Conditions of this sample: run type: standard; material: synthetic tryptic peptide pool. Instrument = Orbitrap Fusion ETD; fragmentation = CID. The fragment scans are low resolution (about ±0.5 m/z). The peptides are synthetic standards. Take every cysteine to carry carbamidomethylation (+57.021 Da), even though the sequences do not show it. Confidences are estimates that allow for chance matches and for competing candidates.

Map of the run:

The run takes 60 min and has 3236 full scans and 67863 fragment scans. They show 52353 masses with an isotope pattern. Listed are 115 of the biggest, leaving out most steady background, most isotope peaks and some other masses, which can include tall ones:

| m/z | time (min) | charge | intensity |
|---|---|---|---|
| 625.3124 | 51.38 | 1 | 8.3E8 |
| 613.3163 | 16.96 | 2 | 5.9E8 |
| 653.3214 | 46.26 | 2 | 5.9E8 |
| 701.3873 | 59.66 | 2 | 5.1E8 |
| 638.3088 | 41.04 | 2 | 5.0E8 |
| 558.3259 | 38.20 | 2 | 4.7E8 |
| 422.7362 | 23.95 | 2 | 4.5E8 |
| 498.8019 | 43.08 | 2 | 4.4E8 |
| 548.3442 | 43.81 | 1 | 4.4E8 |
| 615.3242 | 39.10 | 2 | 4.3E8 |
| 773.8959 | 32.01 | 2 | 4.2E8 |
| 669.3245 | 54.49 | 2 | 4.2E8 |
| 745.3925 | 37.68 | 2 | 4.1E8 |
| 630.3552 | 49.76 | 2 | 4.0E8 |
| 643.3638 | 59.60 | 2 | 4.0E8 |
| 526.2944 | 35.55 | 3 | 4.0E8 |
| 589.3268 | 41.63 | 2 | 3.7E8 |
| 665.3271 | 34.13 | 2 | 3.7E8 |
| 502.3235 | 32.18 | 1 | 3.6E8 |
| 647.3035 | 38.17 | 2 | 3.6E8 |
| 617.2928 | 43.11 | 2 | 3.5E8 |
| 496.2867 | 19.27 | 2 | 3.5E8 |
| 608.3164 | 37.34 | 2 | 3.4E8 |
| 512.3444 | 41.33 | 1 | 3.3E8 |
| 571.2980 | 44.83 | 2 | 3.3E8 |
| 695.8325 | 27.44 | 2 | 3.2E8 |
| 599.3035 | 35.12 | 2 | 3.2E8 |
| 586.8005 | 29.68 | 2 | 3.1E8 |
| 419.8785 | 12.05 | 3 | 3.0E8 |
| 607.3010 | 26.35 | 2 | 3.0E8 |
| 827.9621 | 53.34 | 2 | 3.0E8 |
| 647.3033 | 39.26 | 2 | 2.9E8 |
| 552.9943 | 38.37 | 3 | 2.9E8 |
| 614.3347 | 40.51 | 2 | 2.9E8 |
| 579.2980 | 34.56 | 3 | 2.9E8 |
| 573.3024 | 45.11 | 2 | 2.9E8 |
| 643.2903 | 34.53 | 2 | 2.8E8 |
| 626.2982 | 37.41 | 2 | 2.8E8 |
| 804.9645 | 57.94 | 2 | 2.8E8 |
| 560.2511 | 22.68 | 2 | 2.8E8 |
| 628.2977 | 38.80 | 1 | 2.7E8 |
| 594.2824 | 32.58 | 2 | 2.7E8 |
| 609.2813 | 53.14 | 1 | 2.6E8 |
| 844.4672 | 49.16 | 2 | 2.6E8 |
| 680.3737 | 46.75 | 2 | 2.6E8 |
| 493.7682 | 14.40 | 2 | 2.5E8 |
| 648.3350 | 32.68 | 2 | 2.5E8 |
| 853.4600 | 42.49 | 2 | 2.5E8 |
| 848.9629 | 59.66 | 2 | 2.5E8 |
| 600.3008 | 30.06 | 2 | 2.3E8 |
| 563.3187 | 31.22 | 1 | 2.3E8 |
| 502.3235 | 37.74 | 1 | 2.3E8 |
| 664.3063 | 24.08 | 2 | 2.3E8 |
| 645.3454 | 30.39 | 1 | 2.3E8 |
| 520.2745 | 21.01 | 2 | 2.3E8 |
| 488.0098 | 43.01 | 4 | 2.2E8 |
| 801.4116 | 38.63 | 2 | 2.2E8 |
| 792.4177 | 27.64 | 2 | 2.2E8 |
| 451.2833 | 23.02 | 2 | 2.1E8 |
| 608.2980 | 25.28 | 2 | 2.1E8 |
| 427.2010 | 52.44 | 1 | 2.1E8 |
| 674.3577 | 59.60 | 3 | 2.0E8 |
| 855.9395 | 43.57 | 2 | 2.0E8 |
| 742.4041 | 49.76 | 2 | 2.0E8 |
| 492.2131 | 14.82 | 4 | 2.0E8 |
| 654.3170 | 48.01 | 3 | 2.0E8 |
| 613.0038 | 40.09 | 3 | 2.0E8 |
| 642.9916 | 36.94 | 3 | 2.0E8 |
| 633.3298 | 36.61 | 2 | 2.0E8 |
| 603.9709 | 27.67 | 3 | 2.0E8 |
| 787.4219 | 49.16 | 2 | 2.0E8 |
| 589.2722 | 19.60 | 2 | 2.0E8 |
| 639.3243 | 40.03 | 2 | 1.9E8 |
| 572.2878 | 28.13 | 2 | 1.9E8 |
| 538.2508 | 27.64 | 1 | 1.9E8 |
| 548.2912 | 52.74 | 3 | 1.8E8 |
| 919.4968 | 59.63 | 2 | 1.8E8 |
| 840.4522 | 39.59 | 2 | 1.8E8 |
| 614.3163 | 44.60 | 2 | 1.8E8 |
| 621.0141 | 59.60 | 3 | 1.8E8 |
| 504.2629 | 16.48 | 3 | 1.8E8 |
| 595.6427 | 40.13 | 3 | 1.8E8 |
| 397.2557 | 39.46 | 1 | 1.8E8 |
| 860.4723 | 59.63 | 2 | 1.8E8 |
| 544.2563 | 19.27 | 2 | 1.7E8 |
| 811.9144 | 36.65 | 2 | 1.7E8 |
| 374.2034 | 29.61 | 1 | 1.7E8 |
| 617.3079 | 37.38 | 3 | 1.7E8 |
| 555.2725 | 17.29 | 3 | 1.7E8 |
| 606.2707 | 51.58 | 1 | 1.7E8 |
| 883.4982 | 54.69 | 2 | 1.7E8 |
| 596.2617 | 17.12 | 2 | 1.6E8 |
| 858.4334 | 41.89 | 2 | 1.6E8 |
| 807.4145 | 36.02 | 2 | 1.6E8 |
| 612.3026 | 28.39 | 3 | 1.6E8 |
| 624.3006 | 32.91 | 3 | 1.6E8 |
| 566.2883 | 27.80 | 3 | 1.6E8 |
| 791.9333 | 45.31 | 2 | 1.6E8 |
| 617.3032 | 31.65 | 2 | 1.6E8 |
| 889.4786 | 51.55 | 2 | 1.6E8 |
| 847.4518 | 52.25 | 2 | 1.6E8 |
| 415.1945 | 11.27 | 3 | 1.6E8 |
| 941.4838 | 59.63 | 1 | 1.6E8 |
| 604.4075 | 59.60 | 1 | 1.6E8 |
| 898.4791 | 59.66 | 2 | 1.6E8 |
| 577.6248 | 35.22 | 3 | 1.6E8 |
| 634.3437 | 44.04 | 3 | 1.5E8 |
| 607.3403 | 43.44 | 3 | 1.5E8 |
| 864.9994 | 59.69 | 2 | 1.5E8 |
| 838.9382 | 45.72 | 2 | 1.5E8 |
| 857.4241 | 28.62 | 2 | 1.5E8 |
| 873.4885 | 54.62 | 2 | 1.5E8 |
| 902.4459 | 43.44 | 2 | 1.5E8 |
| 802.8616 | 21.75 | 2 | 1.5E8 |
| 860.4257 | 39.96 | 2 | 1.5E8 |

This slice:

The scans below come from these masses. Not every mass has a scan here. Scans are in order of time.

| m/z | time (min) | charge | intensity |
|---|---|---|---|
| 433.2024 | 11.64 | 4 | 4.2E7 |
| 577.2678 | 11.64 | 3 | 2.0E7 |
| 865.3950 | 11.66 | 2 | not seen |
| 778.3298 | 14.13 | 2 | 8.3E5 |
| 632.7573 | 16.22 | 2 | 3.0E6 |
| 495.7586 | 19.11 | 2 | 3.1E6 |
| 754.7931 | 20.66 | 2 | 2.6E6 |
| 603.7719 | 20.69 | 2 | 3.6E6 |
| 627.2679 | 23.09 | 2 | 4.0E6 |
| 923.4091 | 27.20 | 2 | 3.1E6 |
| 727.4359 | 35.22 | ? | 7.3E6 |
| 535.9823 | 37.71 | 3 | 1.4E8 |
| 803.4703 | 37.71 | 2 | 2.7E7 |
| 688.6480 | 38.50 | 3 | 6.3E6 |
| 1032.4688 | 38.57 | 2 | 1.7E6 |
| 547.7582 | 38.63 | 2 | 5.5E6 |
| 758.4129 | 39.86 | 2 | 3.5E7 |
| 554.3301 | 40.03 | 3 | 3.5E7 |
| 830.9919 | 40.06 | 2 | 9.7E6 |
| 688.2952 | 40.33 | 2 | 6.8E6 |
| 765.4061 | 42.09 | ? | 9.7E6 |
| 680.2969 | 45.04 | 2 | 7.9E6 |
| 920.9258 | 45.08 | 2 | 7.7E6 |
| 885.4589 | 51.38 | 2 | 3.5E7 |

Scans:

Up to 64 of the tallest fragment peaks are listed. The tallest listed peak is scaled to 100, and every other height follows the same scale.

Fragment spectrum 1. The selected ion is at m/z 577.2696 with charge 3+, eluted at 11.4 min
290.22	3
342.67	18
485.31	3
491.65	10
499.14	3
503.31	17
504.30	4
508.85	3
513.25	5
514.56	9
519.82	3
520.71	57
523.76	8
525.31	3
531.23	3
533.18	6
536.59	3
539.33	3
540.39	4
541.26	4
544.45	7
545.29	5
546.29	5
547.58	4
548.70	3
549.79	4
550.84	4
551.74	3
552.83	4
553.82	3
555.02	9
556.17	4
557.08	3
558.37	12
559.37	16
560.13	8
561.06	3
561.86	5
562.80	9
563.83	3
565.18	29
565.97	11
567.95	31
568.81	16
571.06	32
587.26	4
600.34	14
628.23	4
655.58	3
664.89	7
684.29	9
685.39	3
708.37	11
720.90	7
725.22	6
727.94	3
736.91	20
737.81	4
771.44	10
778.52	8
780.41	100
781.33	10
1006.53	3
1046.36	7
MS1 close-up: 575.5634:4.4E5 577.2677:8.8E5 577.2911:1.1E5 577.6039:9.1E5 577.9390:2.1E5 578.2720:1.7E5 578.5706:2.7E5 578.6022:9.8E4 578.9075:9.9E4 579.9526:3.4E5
Interpreted peaks: 290.22 (y(2)), 342.67 (y(6)(2+)), 491.65 (y(14)(3+)), 503.31 (y(9)(2+) or a(6)), 520.71 (y(15)(3+)), 523.76 (b(11)(2+)), 531.23 (b(6)), 558.37 (y(16)(3+)), 562.80 (y(10)-H2O(2+)), 587.26 (y(5)), 600.34 (y(11)(2+)), 664.89 (y(12)(2+)), 684.29 (y(6)), 685.39 (y(6) isotope), 708.37 (y(13)(2+)), 720.90 (b(15)(2+)), 725.22 (b(8)), 736.91 (y(14)(2+)), 771.44 (y(15)-H2O(2+)), 778.52 (b(16)(2+)), 780.41 (y(15)(2+)), 1046.36 (b(11))
Best hit: GISGSEGHPSHPPAEDR (99%)

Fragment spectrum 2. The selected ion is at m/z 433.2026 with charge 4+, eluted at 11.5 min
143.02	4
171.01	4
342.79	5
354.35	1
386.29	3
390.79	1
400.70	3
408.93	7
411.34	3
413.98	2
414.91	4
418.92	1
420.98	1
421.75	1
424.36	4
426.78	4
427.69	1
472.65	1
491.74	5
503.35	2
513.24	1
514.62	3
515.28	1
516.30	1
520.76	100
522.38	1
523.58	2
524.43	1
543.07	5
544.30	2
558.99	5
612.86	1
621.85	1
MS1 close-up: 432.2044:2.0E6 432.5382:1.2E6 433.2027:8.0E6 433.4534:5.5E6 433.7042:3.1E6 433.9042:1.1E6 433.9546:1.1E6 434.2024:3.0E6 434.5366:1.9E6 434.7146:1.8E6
The same neutral mass as scan 1, in a different charge state and at about the same time. Shared peaks include scan 1's y(6)(2+), y(14)(3+) and y(15)(3+).
Interpreted peaks: 143.02 (a(2)), 171.01 (b(2)), 342.79 (y(6)(2+)), 400.70 (y(11)(3+)), 411.34 (y(7)(2+)), 491.74 (y(14)(3+)), 520.76 (y(15)(3+))
Best hit: GISGSEGHPSHPPAEDR (99%)

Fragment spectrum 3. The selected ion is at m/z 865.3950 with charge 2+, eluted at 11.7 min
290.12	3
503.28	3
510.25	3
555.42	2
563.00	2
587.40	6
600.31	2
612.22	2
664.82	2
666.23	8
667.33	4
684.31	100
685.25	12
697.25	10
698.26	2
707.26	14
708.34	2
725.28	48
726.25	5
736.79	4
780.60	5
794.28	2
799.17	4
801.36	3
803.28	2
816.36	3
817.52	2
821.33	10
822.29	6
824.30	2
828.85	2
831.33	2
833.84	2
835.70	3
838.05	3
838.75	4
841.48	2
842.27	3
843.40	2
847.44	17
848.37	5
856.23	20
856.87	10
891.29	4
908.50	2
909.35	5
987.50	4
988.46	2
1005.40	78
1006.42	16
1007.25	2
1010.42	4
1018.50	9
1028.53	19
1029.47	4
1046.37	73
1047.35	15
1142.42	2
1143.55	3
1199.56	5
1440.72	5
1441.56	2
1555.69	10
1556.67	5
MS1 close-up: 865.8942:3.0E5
Same neutral mass as scan 1, in a different charge state and at about the same time. Recurring here: that scan's b(8), b(11), y(2), y(6), y(11)(2+), y(12)(2+) and y(14)(2+).
Interpreted peaks: 290.12 (y(2)), 600.31 (y(11)(2+)), 664.82 (y(12)(2+)), 666.23 (y(6)-H2O), 684.31 (y(6)), 685.25 (y(6) isotope), 697.25 (a(8)), 707.26 (b(8)-H2O), 725.28 (b(8)), 726.25 (b(8) isotope), 736.79 (y(14)(2+)), 803.28 (y(7)-H2O), 821.33 (y(7)), 822.29 (b(9)), 856.23 (precursor-H2O(2+)), 908.50 (y(8)), 909.35 (b(10)), 987.50 (y(9)-H2O), 1005.40 (y(9)), 1006.42 (y(9) isotope), 1018.50 (a(11)), 1028.53 (b(11)-H2O), 1029.47 (b(11)-H2O isotope), 1046.37 (b(11)), 1047.35 (b(11) isotope), 1142.42 (y(10)), 1143.55 (b(12)), 1199.56 (y(11)), 1440.72 (b(15)), 1441.56 (b(15) isotope), 1555.69 (b(16)), 1556.67 (b(16) isotope)
Best hit: GISGSEGHPSHPPAEDR (99%)

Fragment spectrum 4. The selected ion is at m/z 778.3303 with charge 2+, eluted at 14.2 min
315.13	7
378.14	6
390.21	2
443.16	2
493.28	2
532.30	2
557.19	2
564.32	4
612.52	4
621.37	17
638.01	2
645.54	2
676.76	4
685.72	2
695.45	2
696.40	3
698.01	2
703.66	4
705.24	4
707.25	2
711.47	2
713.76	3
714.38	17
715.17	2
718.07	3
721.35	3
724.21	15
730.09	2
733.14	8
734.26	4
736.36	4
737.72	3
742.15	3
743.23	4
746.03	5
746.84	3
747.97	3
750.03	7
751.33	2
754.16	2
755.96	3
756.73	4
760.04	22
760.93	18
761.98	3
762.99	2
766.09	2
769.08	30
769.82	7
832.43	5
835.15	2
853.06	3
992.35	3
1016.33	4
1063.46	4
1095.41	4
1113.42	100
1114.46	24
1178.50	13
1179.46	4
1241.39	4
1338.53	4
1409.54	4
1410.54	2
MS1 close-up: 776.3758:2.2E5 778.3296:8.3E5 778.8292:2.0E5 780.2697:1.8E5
Interpreted peaks: 315.13 (b(4)), 378.14 (y(3)), 443.16 (b(5)), 493.28 (y(4)), 564.32 (y(5)), 621.37 (y(10)(2+)), 707.25 (y(6)-NH3), 714.38 (y(12)(2+)), 724.21 (y(6)), 769.08 (precursor-H2O(2+)), 832.43 (b(8)), 992.35 (b(9)), 1016.33 (y(8)), 1063.46 (b(10)), 1095.41 (y(9)-H2O), 1113.42 (y(9)), 1114.46 (y(9) isotope), 1178.50 (b(11)), 1179.46 (b(11) isotope), 1338.53 (b(12))
Best hit: GAGEKPYECADCAK (99%)

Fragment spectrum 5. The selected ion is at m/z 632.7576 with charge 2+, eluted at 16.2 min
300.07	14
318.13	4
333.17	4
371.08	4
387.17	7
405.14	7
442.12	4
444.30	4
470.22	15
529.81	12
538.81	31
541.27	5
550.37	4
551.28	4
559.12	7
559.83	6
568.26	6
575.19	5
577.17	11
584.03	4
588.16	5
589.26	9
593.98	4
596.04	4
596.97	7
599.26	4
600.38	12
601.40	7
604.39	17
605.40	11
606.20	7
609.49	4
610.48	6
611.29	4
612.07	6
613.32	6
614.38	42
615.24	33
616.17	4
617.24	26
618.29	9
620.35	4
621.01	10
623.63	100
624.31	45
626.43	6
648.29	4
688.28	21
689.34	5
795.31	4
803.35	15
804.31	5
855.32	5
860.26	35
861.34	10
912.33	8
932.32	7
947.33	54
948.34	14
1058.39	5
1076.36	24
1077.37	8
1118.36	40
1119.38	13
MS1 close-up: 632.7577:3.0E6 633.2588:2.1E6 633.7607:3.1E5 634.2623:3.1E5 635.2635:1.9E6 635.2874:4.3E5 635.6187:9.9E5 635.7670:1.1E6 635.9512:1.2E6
Interpreted peaks: 300.07 (b(3)-H2O), 318.13 (b(3)), 333.17 (y(3)), 387.17 (b(4)-H2O), 405.14 (b(4)), 470.22 (y(4)), 529.81 (y(10)-H2O(2+)), 538.81 (y(10)(2+)), 559.12 (b(6)-H2O), 577.17 (b(6)), 589.26 (y(11)(2+)), 599.26 (y(5)-H2O), 617.24 (y(5)), 618.29 (y(5) isotope), 623.63 (precursor-H2O(2+)), 648.29 (b(7)), 688.28 (y(6)), 689.34 (y(6) isotope), 795.31 (b(8)), 803.35 (y(7)), 804.31 (y(7) isotope), 860.26 (y(8)), 861.34 (y(8) isotope), 932.32 (b(9)), 947.33 (y(9)), 948.34 (y(9) isotope), 1058.39 (y(10)-H2O), 1076.36 (y(10)), 1077.37 (y(10) isotope), 1118.36 (b(11)), 1119.38 (b(11) isotope)
Best hit: STESGDAFHGEQ (99%)

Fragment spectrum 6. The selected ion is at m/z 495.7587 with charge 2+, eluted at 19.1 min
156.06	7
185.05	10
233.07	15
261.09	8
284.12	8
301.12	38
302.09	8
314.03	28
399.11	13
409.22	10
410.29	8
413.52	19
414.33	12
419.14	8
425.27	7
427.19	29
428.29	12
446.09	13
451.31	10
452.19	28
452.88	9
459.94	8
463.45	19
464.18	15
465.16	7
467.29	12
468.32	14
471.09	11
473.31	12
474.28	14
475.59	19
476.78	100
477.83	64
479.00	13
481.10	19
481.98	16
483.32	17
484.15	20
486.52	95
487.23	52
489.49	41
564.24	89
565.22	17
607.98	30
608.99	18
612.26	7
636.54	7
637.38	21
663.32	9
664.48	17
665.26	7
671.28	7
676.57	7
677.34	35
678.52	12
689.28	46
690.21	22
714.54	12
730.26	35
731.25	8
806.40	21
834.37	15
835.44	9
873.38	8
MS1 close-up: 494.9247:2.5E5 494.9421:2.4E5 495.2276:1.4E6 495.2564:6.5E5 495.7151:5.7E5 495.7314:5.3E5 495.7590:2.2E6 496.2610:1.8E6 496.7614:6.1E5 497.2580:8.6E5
Interpreted peaks: 185.05 (b(2)), 314.03 (b(3)), 399.11 (a(4)), 409.22 (b(4)-H2O), 427.19 (b(4)), 452.19 (y(9)(2+)), 484.15 (b(5)), 486.52 (precursor-H2O(2+)), 564.24 (y(6)), 565.22 (y(6) isotope), 612.26 (b(6)), 671.28 (a(7)), 677.34 (y(7)), 678.52 (y(7) isotope), 806.40 (y(8)), 873.38 (b(9))
Best hit: SPELGKSSSV (99%)

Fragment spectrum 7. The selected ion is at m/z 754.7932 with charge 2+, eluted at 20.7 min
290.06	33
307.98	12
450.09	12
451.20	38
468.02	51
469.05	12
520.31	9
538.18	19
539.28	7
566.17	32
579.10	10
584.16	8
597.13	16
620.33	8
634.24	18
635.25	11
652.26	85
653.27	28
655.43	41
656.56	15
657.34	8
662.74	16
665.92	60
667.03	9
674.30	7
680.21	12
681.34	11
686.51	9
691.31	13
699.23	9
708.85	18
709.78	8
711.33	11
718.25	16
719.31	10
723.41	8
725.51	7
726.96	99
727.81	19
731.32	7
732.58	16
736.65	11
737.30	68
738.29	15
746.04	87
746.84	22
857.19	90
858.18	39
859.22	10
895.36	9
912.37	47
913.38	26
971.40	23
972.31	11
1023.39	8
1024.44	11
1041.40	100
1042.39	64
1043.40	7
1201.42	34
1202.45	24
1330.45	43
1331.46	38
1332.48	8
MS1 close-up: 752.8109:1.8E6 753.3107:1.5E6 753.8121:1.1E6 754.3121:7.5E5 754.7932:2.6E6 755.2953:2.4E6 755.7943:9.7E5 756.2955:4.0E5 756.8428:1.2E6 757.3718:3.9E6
Interpreted peaks: 307.98 (y(2)), 450.09 (y(3)-H2O), 468.02 (y(3)), 469.05 (y(3) isotope), 520.31 (b(5)-H2O), 538.18 (b(5)), 539.28 (b(5) isotope), 579.10 (y(4)-H2O), 597.13 (y(4)), 634.24 (b(6)-H2O), 652.26 (b(6)), 653.27 (b(6) isotope), 731.32 (b(7)-H2O), 746.04 (precursor-H2O(2+)), 857.19 (y(6)), 858.18 (y(6) isotope), 895.36 (b(8)-NH3), 912.37 (b(8)), 913.38 (b(8) isotope), 971.40 (y(7)), 972.31 (y(7) isotope), 1023.39 (b(9)-H2O), 1024.44 (b(9)-NH3), 1041.40 (b(9)), 1042.39 (b(9) isotope), 1201.42 (b(10)), 1202.45 (b(10) isotope)
Best hit: IHTGENPYECCE (99%)

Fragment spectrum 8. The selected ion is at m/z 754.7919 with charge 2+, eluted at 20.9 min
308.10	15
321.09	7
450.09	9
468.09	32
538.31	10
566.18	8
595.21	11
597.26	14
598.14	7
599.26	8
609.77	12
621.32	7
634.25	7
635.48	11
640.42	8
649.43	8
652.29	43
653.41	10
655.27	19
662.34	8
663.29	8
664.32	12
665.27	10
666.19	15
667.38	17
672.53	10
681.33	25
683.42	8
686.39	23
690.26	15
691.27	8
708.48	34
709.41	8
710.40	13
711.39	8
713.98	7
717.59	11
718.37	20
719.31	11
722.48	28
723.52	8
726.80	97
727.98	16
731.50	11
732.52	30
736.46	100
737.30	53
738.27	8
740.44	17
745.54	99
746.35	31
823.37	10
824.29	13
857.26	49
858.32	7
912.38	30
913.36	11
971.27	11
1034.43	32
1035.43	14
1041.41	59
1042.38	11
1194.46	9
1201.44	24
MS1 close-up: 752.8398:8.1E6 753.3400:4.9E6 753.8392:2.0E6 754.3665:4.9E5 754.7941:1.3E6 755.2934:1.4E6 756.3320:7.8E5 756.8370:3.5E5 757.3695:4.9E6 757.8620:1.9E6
Same precursor as scan 7 and at about the same time. Recurring here: scan 7's b(8), b(9), b(10), y(2), y(3), y(4), y(6) and y(7).
Interpreted peaks: 308.10 (y(2)), 450.09 (y(3)-H2O), 468.09 (y(3)), 538.31 (b(5)), 597.26 (y(4)), 634.25 (b(6)-H2O), 652.29 (b(6)), 653.41 (b(6) isotope), 745.54 (precursor-H2O(2+)), 857.26 (y(6)), 858.32 (y(6) isotope), 912.38 (b(8)), 913.36 (b(8) isotope), 971.27 (y(7)), 1041.41 (b(9)), 1042.38 (b(9) isotope), 1201.44 (b(10))
Best hit: IHTGENPYECCE (99%)

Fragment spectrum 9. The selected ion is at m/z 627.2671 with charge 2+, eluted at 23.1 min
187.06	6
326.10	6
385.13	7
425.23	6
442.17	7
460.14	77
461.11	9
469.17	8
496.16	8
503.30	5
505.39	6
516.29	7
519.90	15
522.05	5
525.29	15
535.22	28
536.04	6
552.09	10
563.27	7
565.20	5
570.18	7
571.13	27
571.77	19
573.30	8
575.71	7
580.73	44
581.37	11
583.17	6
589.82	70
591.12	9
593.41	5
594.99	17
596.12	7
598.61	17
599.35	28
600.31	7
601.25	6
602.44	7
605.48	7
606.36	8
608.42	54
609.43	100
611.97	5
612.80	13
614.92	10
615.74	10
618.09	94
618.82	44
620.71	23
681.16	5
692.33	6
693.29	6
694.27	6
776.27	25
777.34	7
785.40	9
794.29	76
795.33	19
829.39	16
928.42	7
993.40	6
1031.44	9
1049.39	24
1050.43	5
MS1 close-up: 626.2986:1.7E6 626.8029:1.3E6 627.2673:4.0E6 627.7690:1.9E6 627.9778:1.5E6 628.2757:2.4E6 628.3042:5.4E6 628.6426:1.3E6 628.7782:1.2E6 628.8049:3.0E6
Interpreted peaks: 187.06 (y(2)-H2O), 442.17 (y(5)-H2O), 460.14 (y(5)), 461.11 (y(5) isotope), 469.17 (b(4)), 496.16 (y(10)-H2O(2+)), 505.39 (y(10)(2+)), 525.29 (b(10)(2+)), 573.30 (y(6)), 589.82 (b(11)(2+)), 618.09 (precursor-H2O(2+)), 681.16 (b(6)), 776.27 (b(7)-H2O), 777.34 (b(7)-H2O isotope), 785.40 (y(8)), 794.29 (b(7)), 795.33 (b(7) isotope), 1031.44 (b(10)-H2O), 1049.39 (b(10)), 1050.43 (b(10) isotope)
Best hit: EDSHPDLPGTEG (99%)

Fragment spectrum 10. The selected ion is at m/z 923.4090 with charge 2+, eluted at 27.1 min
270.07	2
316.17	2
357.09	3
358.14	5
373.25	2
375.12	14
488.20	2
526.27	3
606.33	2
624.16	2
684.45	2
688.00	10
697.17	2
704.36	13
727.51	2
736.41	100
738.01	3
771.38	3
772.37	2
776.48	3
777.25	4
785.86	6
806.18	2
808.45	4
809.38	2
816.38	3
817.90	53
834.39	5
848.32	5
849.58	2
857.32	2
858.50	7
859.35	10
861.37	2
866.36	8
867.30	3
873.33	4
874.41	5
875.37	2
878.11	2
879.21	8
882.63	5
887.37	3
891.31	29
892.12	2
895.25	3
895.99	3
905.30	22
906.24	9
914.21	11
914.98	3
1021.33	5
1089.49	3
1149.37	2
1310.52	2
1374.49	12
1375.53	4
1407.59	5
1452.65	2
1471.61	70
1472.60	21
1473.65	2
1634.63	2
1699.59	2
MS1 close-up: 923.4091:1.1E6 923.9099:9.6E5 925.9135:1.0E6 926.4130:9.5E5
Interpreted peaks: 357.09 (b(3)-H2O), 358.14 (b(3)-NH3), 375.12 (b(3)), 684.45 (y(5)), 688.00 (y(11)(2+)), 697.17 (b(6)), 736.41 (y(12)(2+)), 771.38 (y(6)), 808.45 (b(7)-NH3), 809.38 (b(7)-NH3 isotope), 817.90 (y(13)(2+)), 858.50 (y(7)), 866.36 (y(14)(2+)), 914.21 (precursor-H2O(2+)), 1021.33 (y(8)), 1149.37 (y(9)), 1374.49 (y(11)), 1375.53 (y(11) isotope), 1471.61 (y(12)), 1472.60 (y(12) isotope), 1699.59 (b(14))
Best hit: NPYPPQQYSSFQM[Oxidation]DK (99%)

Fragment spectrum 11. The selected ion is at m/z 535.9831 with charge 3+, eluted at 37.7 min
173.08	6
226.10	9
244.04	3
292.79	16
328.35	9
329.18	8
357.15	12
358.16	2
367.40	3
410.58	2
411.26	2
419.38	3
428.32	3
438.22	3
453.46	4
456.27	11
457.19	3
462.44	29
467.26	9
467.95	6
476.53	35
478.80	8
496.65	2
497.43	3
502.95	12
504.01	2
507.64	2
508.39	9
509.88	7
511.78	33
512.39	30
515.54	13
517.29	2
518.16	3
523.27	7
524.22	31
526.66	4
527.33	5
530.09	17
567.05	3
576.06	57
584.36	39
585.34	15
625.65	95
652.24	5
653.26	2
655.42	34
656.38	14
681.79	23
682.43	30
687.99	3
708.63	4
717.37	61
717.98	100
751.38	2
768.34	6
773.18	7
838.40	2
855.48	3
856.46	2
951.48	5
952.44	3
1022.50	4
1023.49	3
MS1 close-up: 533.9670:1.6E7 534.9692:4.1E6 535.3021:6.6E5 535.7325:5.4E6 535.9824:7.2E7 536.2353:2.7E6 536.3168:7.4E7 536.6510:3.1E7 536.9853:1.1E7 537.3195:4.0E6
Interpreted peaks: 173.08 (b(2)), 226.10 (b(3)-H2O), 244.04 (b(3)), 292.79 (y(5)(2+)), 328.35 (y(6)(2+)), 357.15 (b(4)), 358.16 (b(4) isotope), 438.22 (b(5)-H2O), 456.27 (b(5)), 457.19 (b(5) isotope), 467.26 (b(10)-H2O(2+)), 476.53 (b(10)(2+)), 478.80 (y(14)(3+)), 502.95 (b(11)-H2O(2+)), 511.78 (b(11)(2+)), 530.09 (precursor-H2O(3+)), 576.06 (y(11)(2+)), 584.36 (y(5)), 585.34 (y(5) isotope), 625.65 (y(12)(2+)), 655.42 (y(6)), 656.38 (y(6) isotope), 681.79 (y(13)(2+)), 717.37 (y(14)(2+)), 751.38 (b(8)), 838.40 (b(9)), 855.48 (y(8)), 856.46 (y(8) isotope), 951.48 (b(10)), 952.44 (b(10) isotope), 1022.50 (b(11)), 1023.49 (b(11) isotope)
Best hit: ATALVSAHSLAPLNLK (99%)

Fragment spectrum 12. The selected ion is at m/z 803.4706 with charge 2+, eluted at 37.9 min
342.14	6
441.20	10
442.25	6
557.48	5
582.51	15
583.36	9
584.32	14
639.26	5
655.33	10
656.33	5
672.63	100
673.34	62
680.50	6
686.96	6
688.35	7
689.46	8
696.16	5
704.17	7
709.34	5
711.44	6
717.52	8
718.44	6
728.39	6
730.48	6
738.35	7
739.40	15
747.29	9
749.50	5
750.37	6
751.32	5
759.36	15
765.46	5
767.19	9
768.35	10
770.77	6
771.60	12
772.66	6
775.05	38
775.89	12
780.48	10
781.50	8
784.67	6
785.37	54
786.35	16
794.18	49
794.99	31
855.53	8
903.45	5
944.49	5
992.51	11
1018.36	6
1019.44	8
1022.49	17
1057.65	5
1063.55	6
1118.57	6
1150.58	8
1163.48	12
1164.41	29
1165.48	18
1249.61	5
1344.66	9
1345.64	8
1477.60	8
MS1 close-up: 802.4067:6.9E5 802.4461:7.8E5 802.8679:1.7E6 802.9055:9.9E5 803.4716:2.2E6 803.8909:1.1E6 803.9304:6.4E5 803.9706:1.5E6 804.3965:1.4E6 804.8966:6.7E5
The same neutral mass as scan 11, at another charge and at about the same time. The peaks in common include scan 11's b(11), y(5), y(6), y(8) and y(14)(2+).
Interpreted peaks: 584.32 (y(5)), 655.33 (y(6)), 656.33 (y(6) isotope), 717.52 (y(14)(2+)), 750.37 (y(7)-H2O), 768.35 (y(7)), 794.18 (precursor-H2O(2+)), 855.53 (y(8)), 992.51 (y(9)), 1022.49 (b(11)), 1063.55 (y(10)), 1150.58 (y(11)), 1249.61 (y(12)), 1344.66 (y(13)-H2O)
Best hit: ATALVSAHSLAPLNLK (99%)

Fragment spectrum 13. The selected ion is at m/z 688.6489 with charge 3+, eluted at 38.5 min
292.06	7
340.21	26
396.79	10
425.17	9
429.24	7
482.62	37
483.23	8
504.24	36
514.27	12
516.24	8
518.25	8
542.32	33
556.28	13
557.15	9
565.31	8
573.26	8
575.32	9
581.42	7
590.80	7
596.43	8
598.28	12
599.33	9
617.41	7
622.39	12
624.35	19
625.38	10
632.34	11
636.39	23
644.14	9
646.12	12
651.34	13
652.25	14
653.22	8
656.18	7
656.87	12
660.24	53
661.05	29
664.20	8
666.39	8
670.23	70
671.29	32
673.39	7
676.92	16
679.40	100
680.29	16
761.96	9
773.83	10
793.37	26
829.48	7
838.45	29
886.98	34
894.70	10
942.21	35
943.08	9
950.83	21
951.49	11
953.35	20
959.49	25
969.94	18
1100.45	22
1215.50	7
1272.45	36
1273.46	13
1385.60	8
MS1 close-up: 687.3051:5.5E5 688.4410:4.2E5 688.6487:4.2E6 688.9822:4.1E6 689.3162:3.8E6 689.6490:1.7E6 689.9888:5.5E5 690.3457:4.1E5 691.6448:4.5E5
Interpreted peaks: 292.06 (b(2)), 340.21 (b(5)(2+)), 396.79 (b(6)(2+)), 425.17 (b(7)(2+)), 482.62 (b(8)(2+)), 514.27 (a(4)), 518.25 (y(4)), 542.32 (b(4)), 556.28 (b(9)(2+)), 636.39 (b(10)(2+)), 646.12 (y(5)), 651.34 (a(5)), 679.40 (b(5)), 680.29 (b(5) isotope), 761.96 (y(12)(2+)), 773.83 (b(12)(2+)), 793.37 (y(6)), 829.48 (b(13)-H2O(2+)), 838.45 (b(13)(2+)), 886.98 (y(14)(2+)), 894.70 (b(14)(2+)), 953.35 (y(7)), 959.49 (b(15)(2+)), 1100.45 (y(8)), 1215.50 (y(9)), 1272.45 (y(10)), 1273.46 (y(10) isotope), 1385.60 (y(11))
Best hit: YQSYHIGDFCFQEIEK (90%)

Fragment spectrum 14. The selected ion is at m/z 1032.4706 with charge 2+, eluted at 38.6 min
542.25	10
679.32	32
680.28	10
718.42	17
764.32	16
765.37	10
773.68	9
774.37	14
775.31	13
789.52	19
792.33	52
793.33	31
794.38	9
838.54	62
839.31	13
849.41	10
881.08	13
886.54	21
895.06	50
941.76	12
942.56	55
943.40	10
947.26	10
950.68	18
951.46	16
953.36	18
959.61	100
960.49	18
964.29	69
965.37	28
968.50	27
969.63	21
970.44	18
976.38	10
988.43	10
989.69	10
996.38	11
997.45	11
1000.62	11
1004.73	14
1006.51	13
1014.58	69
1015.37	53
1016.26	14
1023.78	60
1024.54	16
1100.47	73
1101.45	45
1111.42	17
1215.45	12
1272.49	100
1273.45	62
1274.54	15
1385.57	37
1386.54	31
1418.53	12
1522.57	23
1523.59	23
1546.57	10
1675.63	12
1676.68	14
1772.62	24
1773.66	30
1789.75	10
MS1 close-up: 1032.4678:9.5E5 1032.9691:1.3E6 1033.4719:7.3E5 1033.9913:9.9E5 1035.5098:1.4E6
Same neutral mass as scan 13, at another charge and at about the same time. Shared peaks include scan 13's b(13)(2+), b(14)(2+), b(15)(2+), y(7), y(8), y(9), y(10) and y(11).
Interpreted peaks: 542.25 (b(4)), 679.32 (b(5)), 680.28 (b(5) isotope), 764.32 (a(6)), 774.37 (b(6)-H2O), 792.33 (b(6)), 838.54 (b(13)(2+)), 849.41 (b(7)), 895.06 (b(14)(2+)), 947.26 (b(8)-NH3), 953.36 (y(7)), 959.61 (b(15)(2+)), 964.29 (b(8)), 965.37 (b(8) isotope), 1023.78 (precursor-H2O(2+)), 1100.47 (y(8)), 1101.45 (y(8) isotope), 1111.42 (b(9)), 1215.45 (y(9)), 1272.49 (y(10)), 1273.45 (y(10) isotope), 1385.57 (y(11)), 1386.54 (y(11) isotope), 1418.53 (b(11)), 1522.57 (y(12)), 1523.59 (y(12) isotope), 1546.57 (b(12)), 1675.63 (b(13)), 1676.68 (b(13) isotope), 1772.62 (y(14)), 1773.66 (y(14) isotope)
Best hit: YQSYHIGDFCFQEIEK (90%)

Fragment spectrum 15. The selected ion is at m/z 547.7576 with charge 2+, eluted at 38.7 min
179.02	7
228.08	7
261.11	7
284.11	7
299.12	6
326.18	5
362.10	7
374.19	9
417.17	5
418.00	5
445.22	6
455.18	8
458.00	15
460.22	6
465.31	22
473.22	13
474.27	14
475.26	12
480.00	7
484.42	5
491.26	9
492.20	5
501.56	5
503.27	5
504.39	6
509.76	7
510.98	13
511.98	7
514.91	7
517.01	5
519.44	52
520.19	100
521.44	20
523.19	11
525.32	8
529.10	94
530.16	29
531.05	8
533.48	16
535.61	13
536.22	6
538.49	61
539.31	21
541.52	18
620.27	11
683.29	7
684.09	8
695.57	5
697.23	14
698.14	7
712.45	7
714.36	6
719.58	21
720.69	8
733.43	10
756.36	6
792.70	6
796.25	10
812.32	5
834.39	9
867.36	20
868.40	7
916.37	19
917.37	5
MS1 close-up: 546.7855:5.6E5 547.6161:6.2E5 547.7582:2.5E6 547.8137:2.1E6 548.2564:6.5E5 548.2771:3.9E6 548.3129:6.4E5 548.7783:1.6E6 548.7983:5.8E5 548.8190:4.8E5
Interpreted peaks: 179.02 (y(1)), 228.08 (b(2)), 299.12 (b(3)), 326.18 (y(2)), 455.18 (y(3)-H2O), 473.22 (y(3)), 491.26 (y(8)(2+)), 538.49 (precursor-H2O(2+)), 697.23 (y(5)), 698.14 (y(5) isotope), 796.25 (y(6)), 867.36 (y(7)), 868.40 (y(7) isotope), 916.37 (b(8)), 917.37 (b(8) isotope)
Best hit: LNAVSHFFC (99%)

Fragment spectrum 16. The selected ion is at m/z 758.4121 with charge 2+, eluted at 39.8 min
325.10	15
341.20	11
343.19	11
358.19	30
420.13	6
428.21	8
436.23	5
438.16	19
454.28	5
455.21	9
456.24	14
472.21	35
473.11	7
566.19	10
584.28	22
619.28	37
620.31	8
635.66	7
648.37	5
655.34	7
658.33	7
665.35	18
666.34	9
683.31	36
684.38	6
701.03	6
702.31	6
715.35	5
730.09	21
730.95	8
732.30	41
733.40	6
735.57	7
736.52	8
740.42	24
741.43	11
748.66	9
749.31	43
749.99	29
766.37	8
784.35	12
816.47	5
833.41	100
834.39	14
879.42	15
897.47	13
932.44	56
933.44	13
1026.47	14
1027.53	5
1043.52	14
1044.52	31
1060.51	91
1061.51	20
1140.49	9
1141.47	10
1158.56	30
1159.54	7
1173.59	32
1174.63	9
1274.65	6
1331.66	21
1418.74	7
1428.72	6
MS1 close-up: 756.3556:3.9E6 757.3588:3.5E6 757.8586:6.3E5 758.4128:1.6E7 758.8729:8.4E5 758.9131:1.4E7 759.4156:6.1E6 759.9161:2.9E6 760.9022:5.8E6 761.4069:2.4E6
Interpreted peaks: 325.10 (b(4)-H2O), 341.20 (y(3)-NH3), 343.19 (b(4)), 358.19 (y(3)), 428.21 (a(5)), 438.16 (b(5)-H2O), 454.28 (y(4)-H2O), 455.21 (y(4)-NH3), 456.24 (b(5)), 472.21 (y(4)), 473.11 (y(4) isotope), 566.19 (b(6)-H2O), 584.28 (b(6)), 619.28 (y(5)), 620.31 (y(5) isotope), 655.34 (a(7)), 665.35 (b(7)-H2O), 666.34 (b(7)-H2O isotope), 683.31 (b(7)), 684.38 (b(7) isotope), 715.35 (y(6)-NH3), 732.30 (y(6)), 733.40 (y(6) isotope), 749.31 (precursor-H2O(2+)), 766.37 (b(8)-H2O), 784.35 (b(8)), 816.47 (y(7)-NH3), 833.41 (y(7)), 834.39 (y(7) isotope), 879.42 (b(9)-H2O), 897.47 (b(9)), 932.44 (y(8)), 933.44 (y(8) isotope), 1026.47 (b(10)-H2O), 1043.52 (y(9)-NH3), 1044.52 (b(10)), 1060.51 (y(9)), 1061.51 (y(9) isotope), 1140.49 (b(11)-H2O), 1141.47 (b(11)-NH3), 1158.56 (b(11)), 1159.54 (b(11) isotope), 1173.59 (y(10)), 1174.63 (y(10) isotope), 1274.65 (y(11)), 1331.66 (y(12)), 1418.74 (y(13))
Best hit: PSGTIQVTLFNPNK (99%)

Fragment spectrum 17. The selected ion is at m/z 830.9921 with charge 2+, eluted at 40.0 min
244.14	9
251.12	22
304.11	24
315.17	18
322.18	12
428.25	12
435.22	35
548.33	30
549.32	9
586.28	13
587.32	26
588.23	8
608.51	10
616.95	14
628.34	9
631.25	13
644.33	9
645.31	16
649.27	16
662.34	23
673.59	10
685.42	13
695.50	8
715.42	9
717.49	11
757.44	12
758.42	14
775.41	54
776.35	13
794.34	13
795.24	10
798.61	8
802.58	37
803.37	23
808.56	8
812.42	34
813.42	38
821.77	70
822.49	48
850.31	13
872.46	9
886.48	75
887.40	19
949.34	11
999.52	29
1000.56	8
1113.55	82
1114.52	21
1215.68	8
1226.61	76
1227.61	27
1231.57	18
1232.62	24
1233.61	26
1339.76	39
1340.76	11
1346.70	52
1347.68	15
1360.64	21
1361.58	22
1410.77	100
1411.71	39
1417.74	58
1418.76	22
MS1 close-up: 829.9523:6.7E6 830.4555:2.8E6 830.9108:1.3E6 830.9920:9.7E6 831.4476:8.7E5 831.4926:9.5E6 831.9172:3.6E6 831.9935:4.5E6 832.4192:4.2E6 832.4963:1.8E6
Interpreted peaks: 244.14 (y(2)), 251.12 (b(2)), 304.11 (b(3)-H2O), 315.17 (y(3)), 322.18 (b(3)), 428.25 (y(4)), 435.22 (b(4)), 548.33 (b(5)), 549.32 (b(5) isotope), 628.34 (y(6)), 644.33 (b(6)-H2O), 645.31 (b(6)-NH3), 662.34 (b(6)), 715.42 (y(7)), 757.44 (b(7)-H2O), 758.42 (b(7)-NH3), 775.41 (b(7)), 776.35 (b(7) isotope), 812.42 (y(8)-NH3), 821.77 (precursor-H2O(2+)), 886.48 (y(9)), 887.40 (y(9) isotope), 999.52 (y(10)), 1000.56 (y(10) isotope), 1113.55 (y(11)), 1114.52 (y(11) isotope), 1215.68 (b(12)-H2O), 1226.61 (y(12)), 1227.61 (y(12) isotope), 1233.61 (b(12)), 1339.76 (y(13)), 1340.76 (y(13) isotope), 1346.70 (b(13)), 1347.68 (b(13) isotope), 1410.77 (y(14)), 1411.71 (y(14) isotope), 1417.74 (b(14)), 1418.76 (b(14) isotope)
Best hit: HLAIINLGNSTVIAPK (50%) / HLALINLGNSTVIAPK (50%)
I/L variants: identical fragment masses.

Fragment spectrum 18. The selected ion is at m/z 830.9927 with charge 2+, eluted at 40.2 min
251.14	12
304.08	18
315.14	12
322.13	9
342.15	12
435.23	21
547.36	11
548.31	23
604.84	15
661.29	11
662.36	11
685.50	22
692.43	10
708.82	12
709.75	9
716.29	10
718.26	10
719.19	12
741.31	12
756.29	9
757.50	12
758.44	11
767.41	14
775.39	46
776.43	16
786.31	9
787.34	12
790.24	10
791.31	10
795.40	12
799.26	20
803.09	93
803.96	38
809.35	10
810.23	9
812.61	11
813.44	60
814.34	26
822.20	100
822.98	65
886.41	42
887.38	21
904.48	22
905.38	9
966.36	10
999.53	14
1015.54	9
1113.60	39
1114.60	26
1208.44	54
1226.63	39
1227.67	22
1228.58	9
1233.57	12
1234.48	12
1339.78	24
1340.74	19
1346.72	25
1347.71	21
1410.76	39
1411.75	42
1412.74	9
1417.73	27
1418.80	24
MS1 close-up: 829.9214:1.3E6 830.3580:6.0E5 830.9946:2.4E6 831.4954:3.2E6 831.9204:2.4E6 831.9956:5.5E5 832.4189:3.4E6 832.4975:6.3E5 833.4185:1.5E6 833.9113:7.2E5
Interpreted peaks: 251.14 (b(2)), 304.08 (b(3)-H2O), 315.14 (y(3)), 322.13 (b(3)), 435.23 (b(4)), 548.31 (b(5)), 662.36 (b(6)), 757.50 (b(7)-H2O), 775.39 (b(7)), 776.43 (b(7) isotope), 822.20 (precursor-H2O(2+)), 886.41 (y(9)), 887.38 (y(9) isotope), 999.53 (y(10)), 1015.54 (b(10)-H2O), 1113.60 (y(11)), 1114.60 (y(11) isotope), 1226.63 (y(12)), 1227.67 (y(12) isotope), 1233.57 (b(12)), 1234.48 (b(12) isotope), 1339.78 (y(13)), 1340.74 (y(13) isotope), 1346.72 (b(13)), 1347.71 (b(13) isotope), 1410.76 (y(14)), 1411.75 (y(14) isotope), 1417.73 (b(14)), 1418.80 (b(14) isotope)
Best hit: HLAIINLGNSTVIAPK (50%) / HLALINLGNSTVIAPK (50%)
I/L variants: identical fragment masses.

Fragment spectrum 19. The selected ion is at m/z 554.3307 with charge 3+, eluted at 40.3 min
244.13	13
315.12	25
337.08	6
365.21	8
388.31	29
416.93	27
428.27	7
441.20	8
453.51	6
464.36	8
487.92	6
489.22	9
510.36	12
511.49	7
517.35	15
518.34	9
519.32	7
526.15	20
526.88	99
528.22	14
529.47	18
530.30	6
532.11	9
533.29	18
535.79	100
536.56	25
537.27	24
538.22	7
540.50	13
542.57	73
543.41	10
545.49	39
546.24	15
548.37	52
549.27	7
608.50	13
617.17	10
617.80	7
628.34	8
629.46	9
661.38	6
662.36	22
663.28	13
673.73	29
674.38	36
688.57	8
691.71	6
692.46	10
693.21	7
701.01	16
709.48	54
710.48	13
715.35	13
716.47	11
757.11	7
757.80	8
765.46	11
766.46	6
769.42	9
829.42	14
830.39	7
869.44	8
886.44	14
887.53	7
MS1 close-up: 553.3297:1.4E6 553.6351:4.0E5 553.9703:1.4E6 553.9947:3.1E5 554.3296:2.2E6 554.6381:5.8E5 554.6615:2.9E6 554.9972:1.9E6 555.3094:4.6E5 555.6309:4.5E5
Interpreted peaks: 244.13 (y(2)), 315.12 (y(3)), 388.31 (b(7)(2+)), 416.93 (b(8)(2+)), 428.27 (y(4)), 517.35 (b(10)(2+)), 628.34 (y(6)), 661.38 (y(13)-H2O(2+)), 662.36 (b(6)), 674.38 (b(13)(2+)), 709.48 (b(14)(2+)), 715.35 (y(7)), 757.80 (b(15)(2+)), 829.42 (y(8)), 830.39 (y(8) isotope), 869.44 (y(9)-NH3), 886.44 (y(9)), 887.53 (y(9) isotope)
Best hit: HLAIINLGNSTVIAPK (50%) / HLALINLGNSTVIAPK (50%)
I/L variants: identical fragment masses.

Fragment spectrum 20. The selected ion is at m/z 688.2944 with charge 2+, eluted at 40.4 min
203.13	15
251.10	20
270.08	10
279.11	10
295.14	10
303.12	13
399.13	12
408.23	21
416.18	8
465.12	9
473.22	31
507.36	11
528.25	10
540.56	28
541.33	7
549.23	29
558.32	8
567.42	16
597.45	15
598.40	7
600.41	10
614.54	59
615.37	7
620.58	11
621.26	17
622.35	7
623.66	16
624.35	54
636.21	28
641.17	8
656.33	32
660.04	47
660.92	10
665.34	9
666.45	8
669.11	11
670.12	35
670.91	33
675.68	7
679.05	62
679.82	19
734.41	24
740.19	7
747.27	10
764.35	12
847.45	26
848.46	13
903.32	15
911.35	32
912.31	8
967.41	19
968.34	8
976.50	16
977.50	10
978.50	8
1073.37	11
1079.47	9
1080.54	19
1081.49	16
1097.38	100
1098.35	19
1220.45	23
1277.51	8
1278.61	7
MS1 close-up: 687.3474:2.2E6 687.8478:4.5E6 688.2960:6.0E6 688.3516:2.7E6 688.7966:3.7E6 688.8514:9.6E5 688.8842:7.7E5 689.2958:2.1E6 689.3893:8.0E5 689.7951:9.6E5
Interpreted peaks: 251.10 (a(2)), 279.11 (b(2)), 303.12 (y(2)), 399.13 (y(3)-NH3), 416.18 (y(3)), 465.12 (b(4)), 473.22 (y(4)), 549.23 (y(9)(2+)), 614.54 (y(10)(2+)), 636.21 (y(5)), 679.05 (precursor-H2O(2+)), 740.19 (b(6)), 747.27 (y(6)-NH3), 764.35 (y(6)), 903.32 (b(7)), 911.35 (y(7)), 912.31 (y(7) isotope), 1073.37 (b(9)), 1097.38 (y(9)), 1098.35 (y(9) isotope), 1220.45 (b(10))
Best hit: FMGEM[Oxidation]QYGLFH (99%)

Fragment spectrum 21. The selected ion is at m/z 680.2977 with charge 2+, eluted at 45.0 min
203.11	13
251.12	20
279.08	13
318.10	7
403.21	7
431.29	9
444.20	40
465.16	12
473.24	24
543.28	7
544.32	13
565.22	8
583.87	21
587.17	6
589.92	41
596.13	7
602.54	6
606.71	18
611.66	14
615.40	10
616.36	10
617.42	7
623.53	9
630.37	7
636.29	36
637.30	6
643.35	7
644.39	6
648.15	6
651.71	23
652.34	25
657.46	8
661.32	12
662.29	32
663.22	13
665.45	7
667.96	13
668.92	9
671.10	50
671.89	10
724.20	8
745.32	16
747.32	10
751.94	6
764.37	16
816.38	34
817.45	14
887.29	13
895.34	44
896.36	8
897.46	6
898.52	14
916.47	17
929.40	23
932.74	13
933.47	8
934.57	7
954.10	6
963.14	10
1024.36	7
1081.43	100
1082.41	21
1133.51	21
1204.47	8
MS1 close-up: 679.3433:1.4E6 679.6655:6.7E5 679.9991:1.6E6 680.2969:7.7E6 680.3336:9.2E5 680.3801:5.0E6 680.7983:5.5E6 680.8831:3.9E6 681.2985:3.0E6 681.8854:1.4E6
Against scan 20, this peptide measures about 15.99 Da lighter. Shared peaks include scan 20's b(2), b(4), y(4), y(5) and y(6). Moved by the same mass: scan 20's b(6) to 724.20, b(7) to 887.29, b(10) to 1204.47, y(7) to 895.34, y(9) to 1081.43.
Interpreted peaks: 251.12 (a(2)), 279.08 (b(2)), 318.10 (b(3)-H2O), 465.16 (b(4)), 473.24 (y(4)), 596.13 (b(5)), 606.71 (y(10)(2+)), 636.29 (y(5)), 637.30 (y(5) isotope), 671.10 (precursor-H2O(2+)), 724.20 (b(6)), 747.32 (y(6)-NH3), 764.37 (y(6)), 887.29 (b(7)), 895.34 (y(7)), 896.36 (y(7) isotope), 1024.36 (y(8)), 1081.43 (y(9)), 1082.41 (y(9) isotope), 1204.47 (b(10))
Best hit: FMGEMQYGLFH (99%)

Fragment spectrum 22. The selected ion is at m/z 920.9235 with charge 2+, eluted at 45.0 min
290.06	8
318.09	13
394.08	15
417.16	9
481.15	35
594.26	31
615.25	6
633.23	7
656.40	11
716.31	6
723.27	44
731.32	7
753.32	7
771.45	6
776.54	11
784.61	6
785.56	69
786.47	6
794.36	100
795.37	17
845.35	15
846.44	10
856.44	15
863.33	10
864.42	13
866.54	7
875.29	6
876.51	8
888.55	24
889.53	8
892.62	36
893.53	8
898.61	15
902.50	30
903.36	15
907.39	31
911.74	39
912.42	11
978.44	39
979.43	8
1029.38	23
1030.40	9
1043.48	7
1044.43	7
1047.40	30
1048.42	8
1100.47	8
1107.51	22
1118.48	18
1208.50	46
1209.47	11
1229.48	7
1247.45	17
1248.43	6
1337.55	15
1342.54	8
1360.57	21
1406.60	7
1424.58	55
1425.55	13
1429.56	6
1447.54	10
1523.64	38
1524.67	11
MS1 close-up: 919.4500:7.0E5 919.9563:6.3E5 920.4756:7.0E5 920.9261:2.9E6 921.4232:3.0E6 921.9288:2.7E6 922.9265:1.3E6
Interpreted peaks: 290.06 (a(2)), 318.09 (b(2)), 394.08 (y(3)), 417.16 (b(3)), 481.15 (y(4)), 594.26 (y(5)), 615.25 (b(5)-H2O), 633.23 (b(5)), 716.31 (b(6)-H2O), 723.27 (y(6)), 753.32 (y(14)-H2O(2+)), 794.36 (y(7)), 795.37 (y(7) isotope), 845.35 (b(7)-H2O), 846.44 (b(7)-H2O isotope), 863.33 (b(7)), 907.39 (y(8)), 911.74 (precursor-H2O(2+)), 978.44 (y(9)), 979.43 (y(9) isotope), 1029.38 (b(9)-H2O), 1030.40 (b(9)-H2O isotope), 1047.40 (b(9)), 1048.42 (b(9) isotope), 1100.47 (b(10)-H2O), 1107.51 (y(10)), 1118.48 (b(10)), 1208.50 (y(11)), 1209.47 (y(11) isotope), 1229.48 (b(11)-H2O), 1247.45 (b(11)), 1248.43 (b(11) isotope), 1337.55 (y(12)), 1342.54 (b(12)-H2O), 1360.57 (b(12)), 1406.60 (y(13)-H2O), 1424.58 (y(13)), 1425.55 (y(13) isotope), 1429.56 (b(13)-H2O), 1447.54 (b(13)), 1523.64 (y(14)), 1524.67 (y(14) isotope)
Best hit: WMVSETEAIAELSCSK (99%)

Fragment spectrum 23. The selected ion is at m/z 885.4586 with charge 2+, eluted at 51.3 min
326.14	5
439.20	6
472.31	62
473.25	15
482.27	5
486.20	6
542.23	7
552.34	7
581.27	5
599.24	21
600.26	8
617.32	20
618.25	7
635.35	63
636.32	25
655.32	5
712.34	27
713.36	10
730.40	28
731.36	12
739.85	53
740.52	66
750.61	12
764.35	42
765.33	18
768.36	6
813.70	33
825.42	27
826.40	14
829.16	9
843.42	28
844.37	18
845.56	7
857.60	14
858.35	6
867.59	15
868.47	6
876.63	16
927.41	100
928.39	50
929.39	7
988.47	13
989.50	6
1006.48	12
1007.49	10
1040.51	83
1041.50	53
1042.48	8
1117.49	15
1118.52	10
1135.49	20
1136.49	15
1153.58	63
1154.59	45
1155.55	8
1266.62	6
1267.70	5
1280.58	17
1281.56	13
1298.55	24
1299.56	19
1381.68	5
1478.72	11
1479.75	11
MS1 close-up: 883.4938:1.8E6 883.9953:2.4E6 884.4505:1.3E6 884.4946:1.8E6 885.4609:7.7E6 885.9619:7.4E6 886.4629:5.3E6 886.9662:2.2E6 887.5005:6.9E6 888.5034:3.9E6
Interpreted peaks: 472.31 (y(4)), 473.25 (y(4) isotope), 486.20 (b(5)-H2O), 599.24 (b(6)-H2O), 600.26 (b(6)-H2O isotope), 617.32 (b(6) or y(5)-H2O), 635.35 (y(5)), 636.32 (y(5) isotope), 712.34 (b(7)-H2O), 713.36 (b(7)-H2O isotope), 730.40 (b(7)), 731.36 (b(7) isotope), 739.85 (y(12)(2+)), 764.35 (y(6)), 765.33 (y(6) isotope), 813.70 (y(13)(2+)), 825.42 (b(8)-H2O), 826.40 (b(8)-H2O isotope), 843.42 (b(8)), 844.37 (b(8) isotope), 876.63 (precursor-H2O(2+)), 927.41 (y(7)), 928.39 (y(7) isotope), 988.47 (b(9)-H2O), 1006.48 (b(9)), 1040.51 (y(8)), 1041.50 (y(8) isotope), 1117.49 (b(10)-H2O), 1118.52 (b(10)-H2O isotope), 1135.49 (b(10)), 1136.49 (b(10) isotope), 1153.58 (y(9)), 1154.59 (y(9) isotope), 1266.62 (y(10)), 1267.70 (y(10) isotope), 1280.58 (b(11)-H2O), 1281.56 (b(11)-H2O isotope), 1298.55 (b(11)), 1299.56 (b(11) isotope), 1381.68 (y(11)), 1478.72 (y(12)), 1479.75 (y(12) isotope)
Best hit: GSFPDIIIYEYPSLR (99%)

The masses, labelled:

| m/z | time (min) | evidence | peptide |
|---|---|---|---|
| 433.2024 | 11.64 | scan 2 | GISGSEGHPSHPPAEDR |
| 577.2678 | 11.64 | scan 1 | GISGSEGHPSHPPAEDR |
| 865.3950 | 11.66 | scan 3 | GISGSEGHPSHPPAEDR |
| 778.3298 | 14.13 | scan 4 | GAGEKPYECADCAK |
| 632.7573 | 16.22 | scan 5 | STESGDAFHGEQ |
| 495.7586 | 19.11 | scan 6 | SPELGKSSSV |
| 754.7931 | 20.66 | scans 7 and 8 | IHTGENPYECCE |
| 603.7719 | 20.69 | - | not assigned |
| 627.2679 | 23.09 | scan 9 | EDSHPDLPGTEG |
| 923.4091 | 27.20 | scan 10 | NPYPPQQYSSFQM[Oxidation]DK |
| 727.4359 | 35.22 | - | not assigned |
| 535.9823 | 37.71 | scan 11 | ATALVSAHSLAPLNLK |
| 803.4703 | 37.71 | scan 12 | ATALVSAHSLAPLNLK |
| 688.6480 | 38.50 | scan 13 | YQSYHIGDFCFQEIEK |
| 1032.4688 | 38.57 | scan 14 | YQSYHIGDFCFQEIEK |
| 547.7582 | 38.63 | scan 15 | LNAVSHFFC |
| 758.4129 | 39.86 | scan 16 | PSGTIQVTLFNPNK |
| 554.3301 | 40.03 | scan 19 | HLAIINLGNSTVIAPK (I or L uncertain) |
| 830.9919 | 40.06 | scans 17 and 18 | HLAIINLGNSTVIAPK (I or L uncertain) |
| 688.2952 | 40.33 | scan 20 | FMGEM[Oxidation]QYGLFH |
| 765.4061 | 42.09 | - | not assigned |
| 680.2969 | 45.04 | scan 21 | FMGEMQYGLFH |
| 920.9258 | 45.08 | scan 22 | WMVSETEAIAELSCSK |
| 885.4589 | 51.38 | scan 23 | GSFPDIIIYEYPSLR |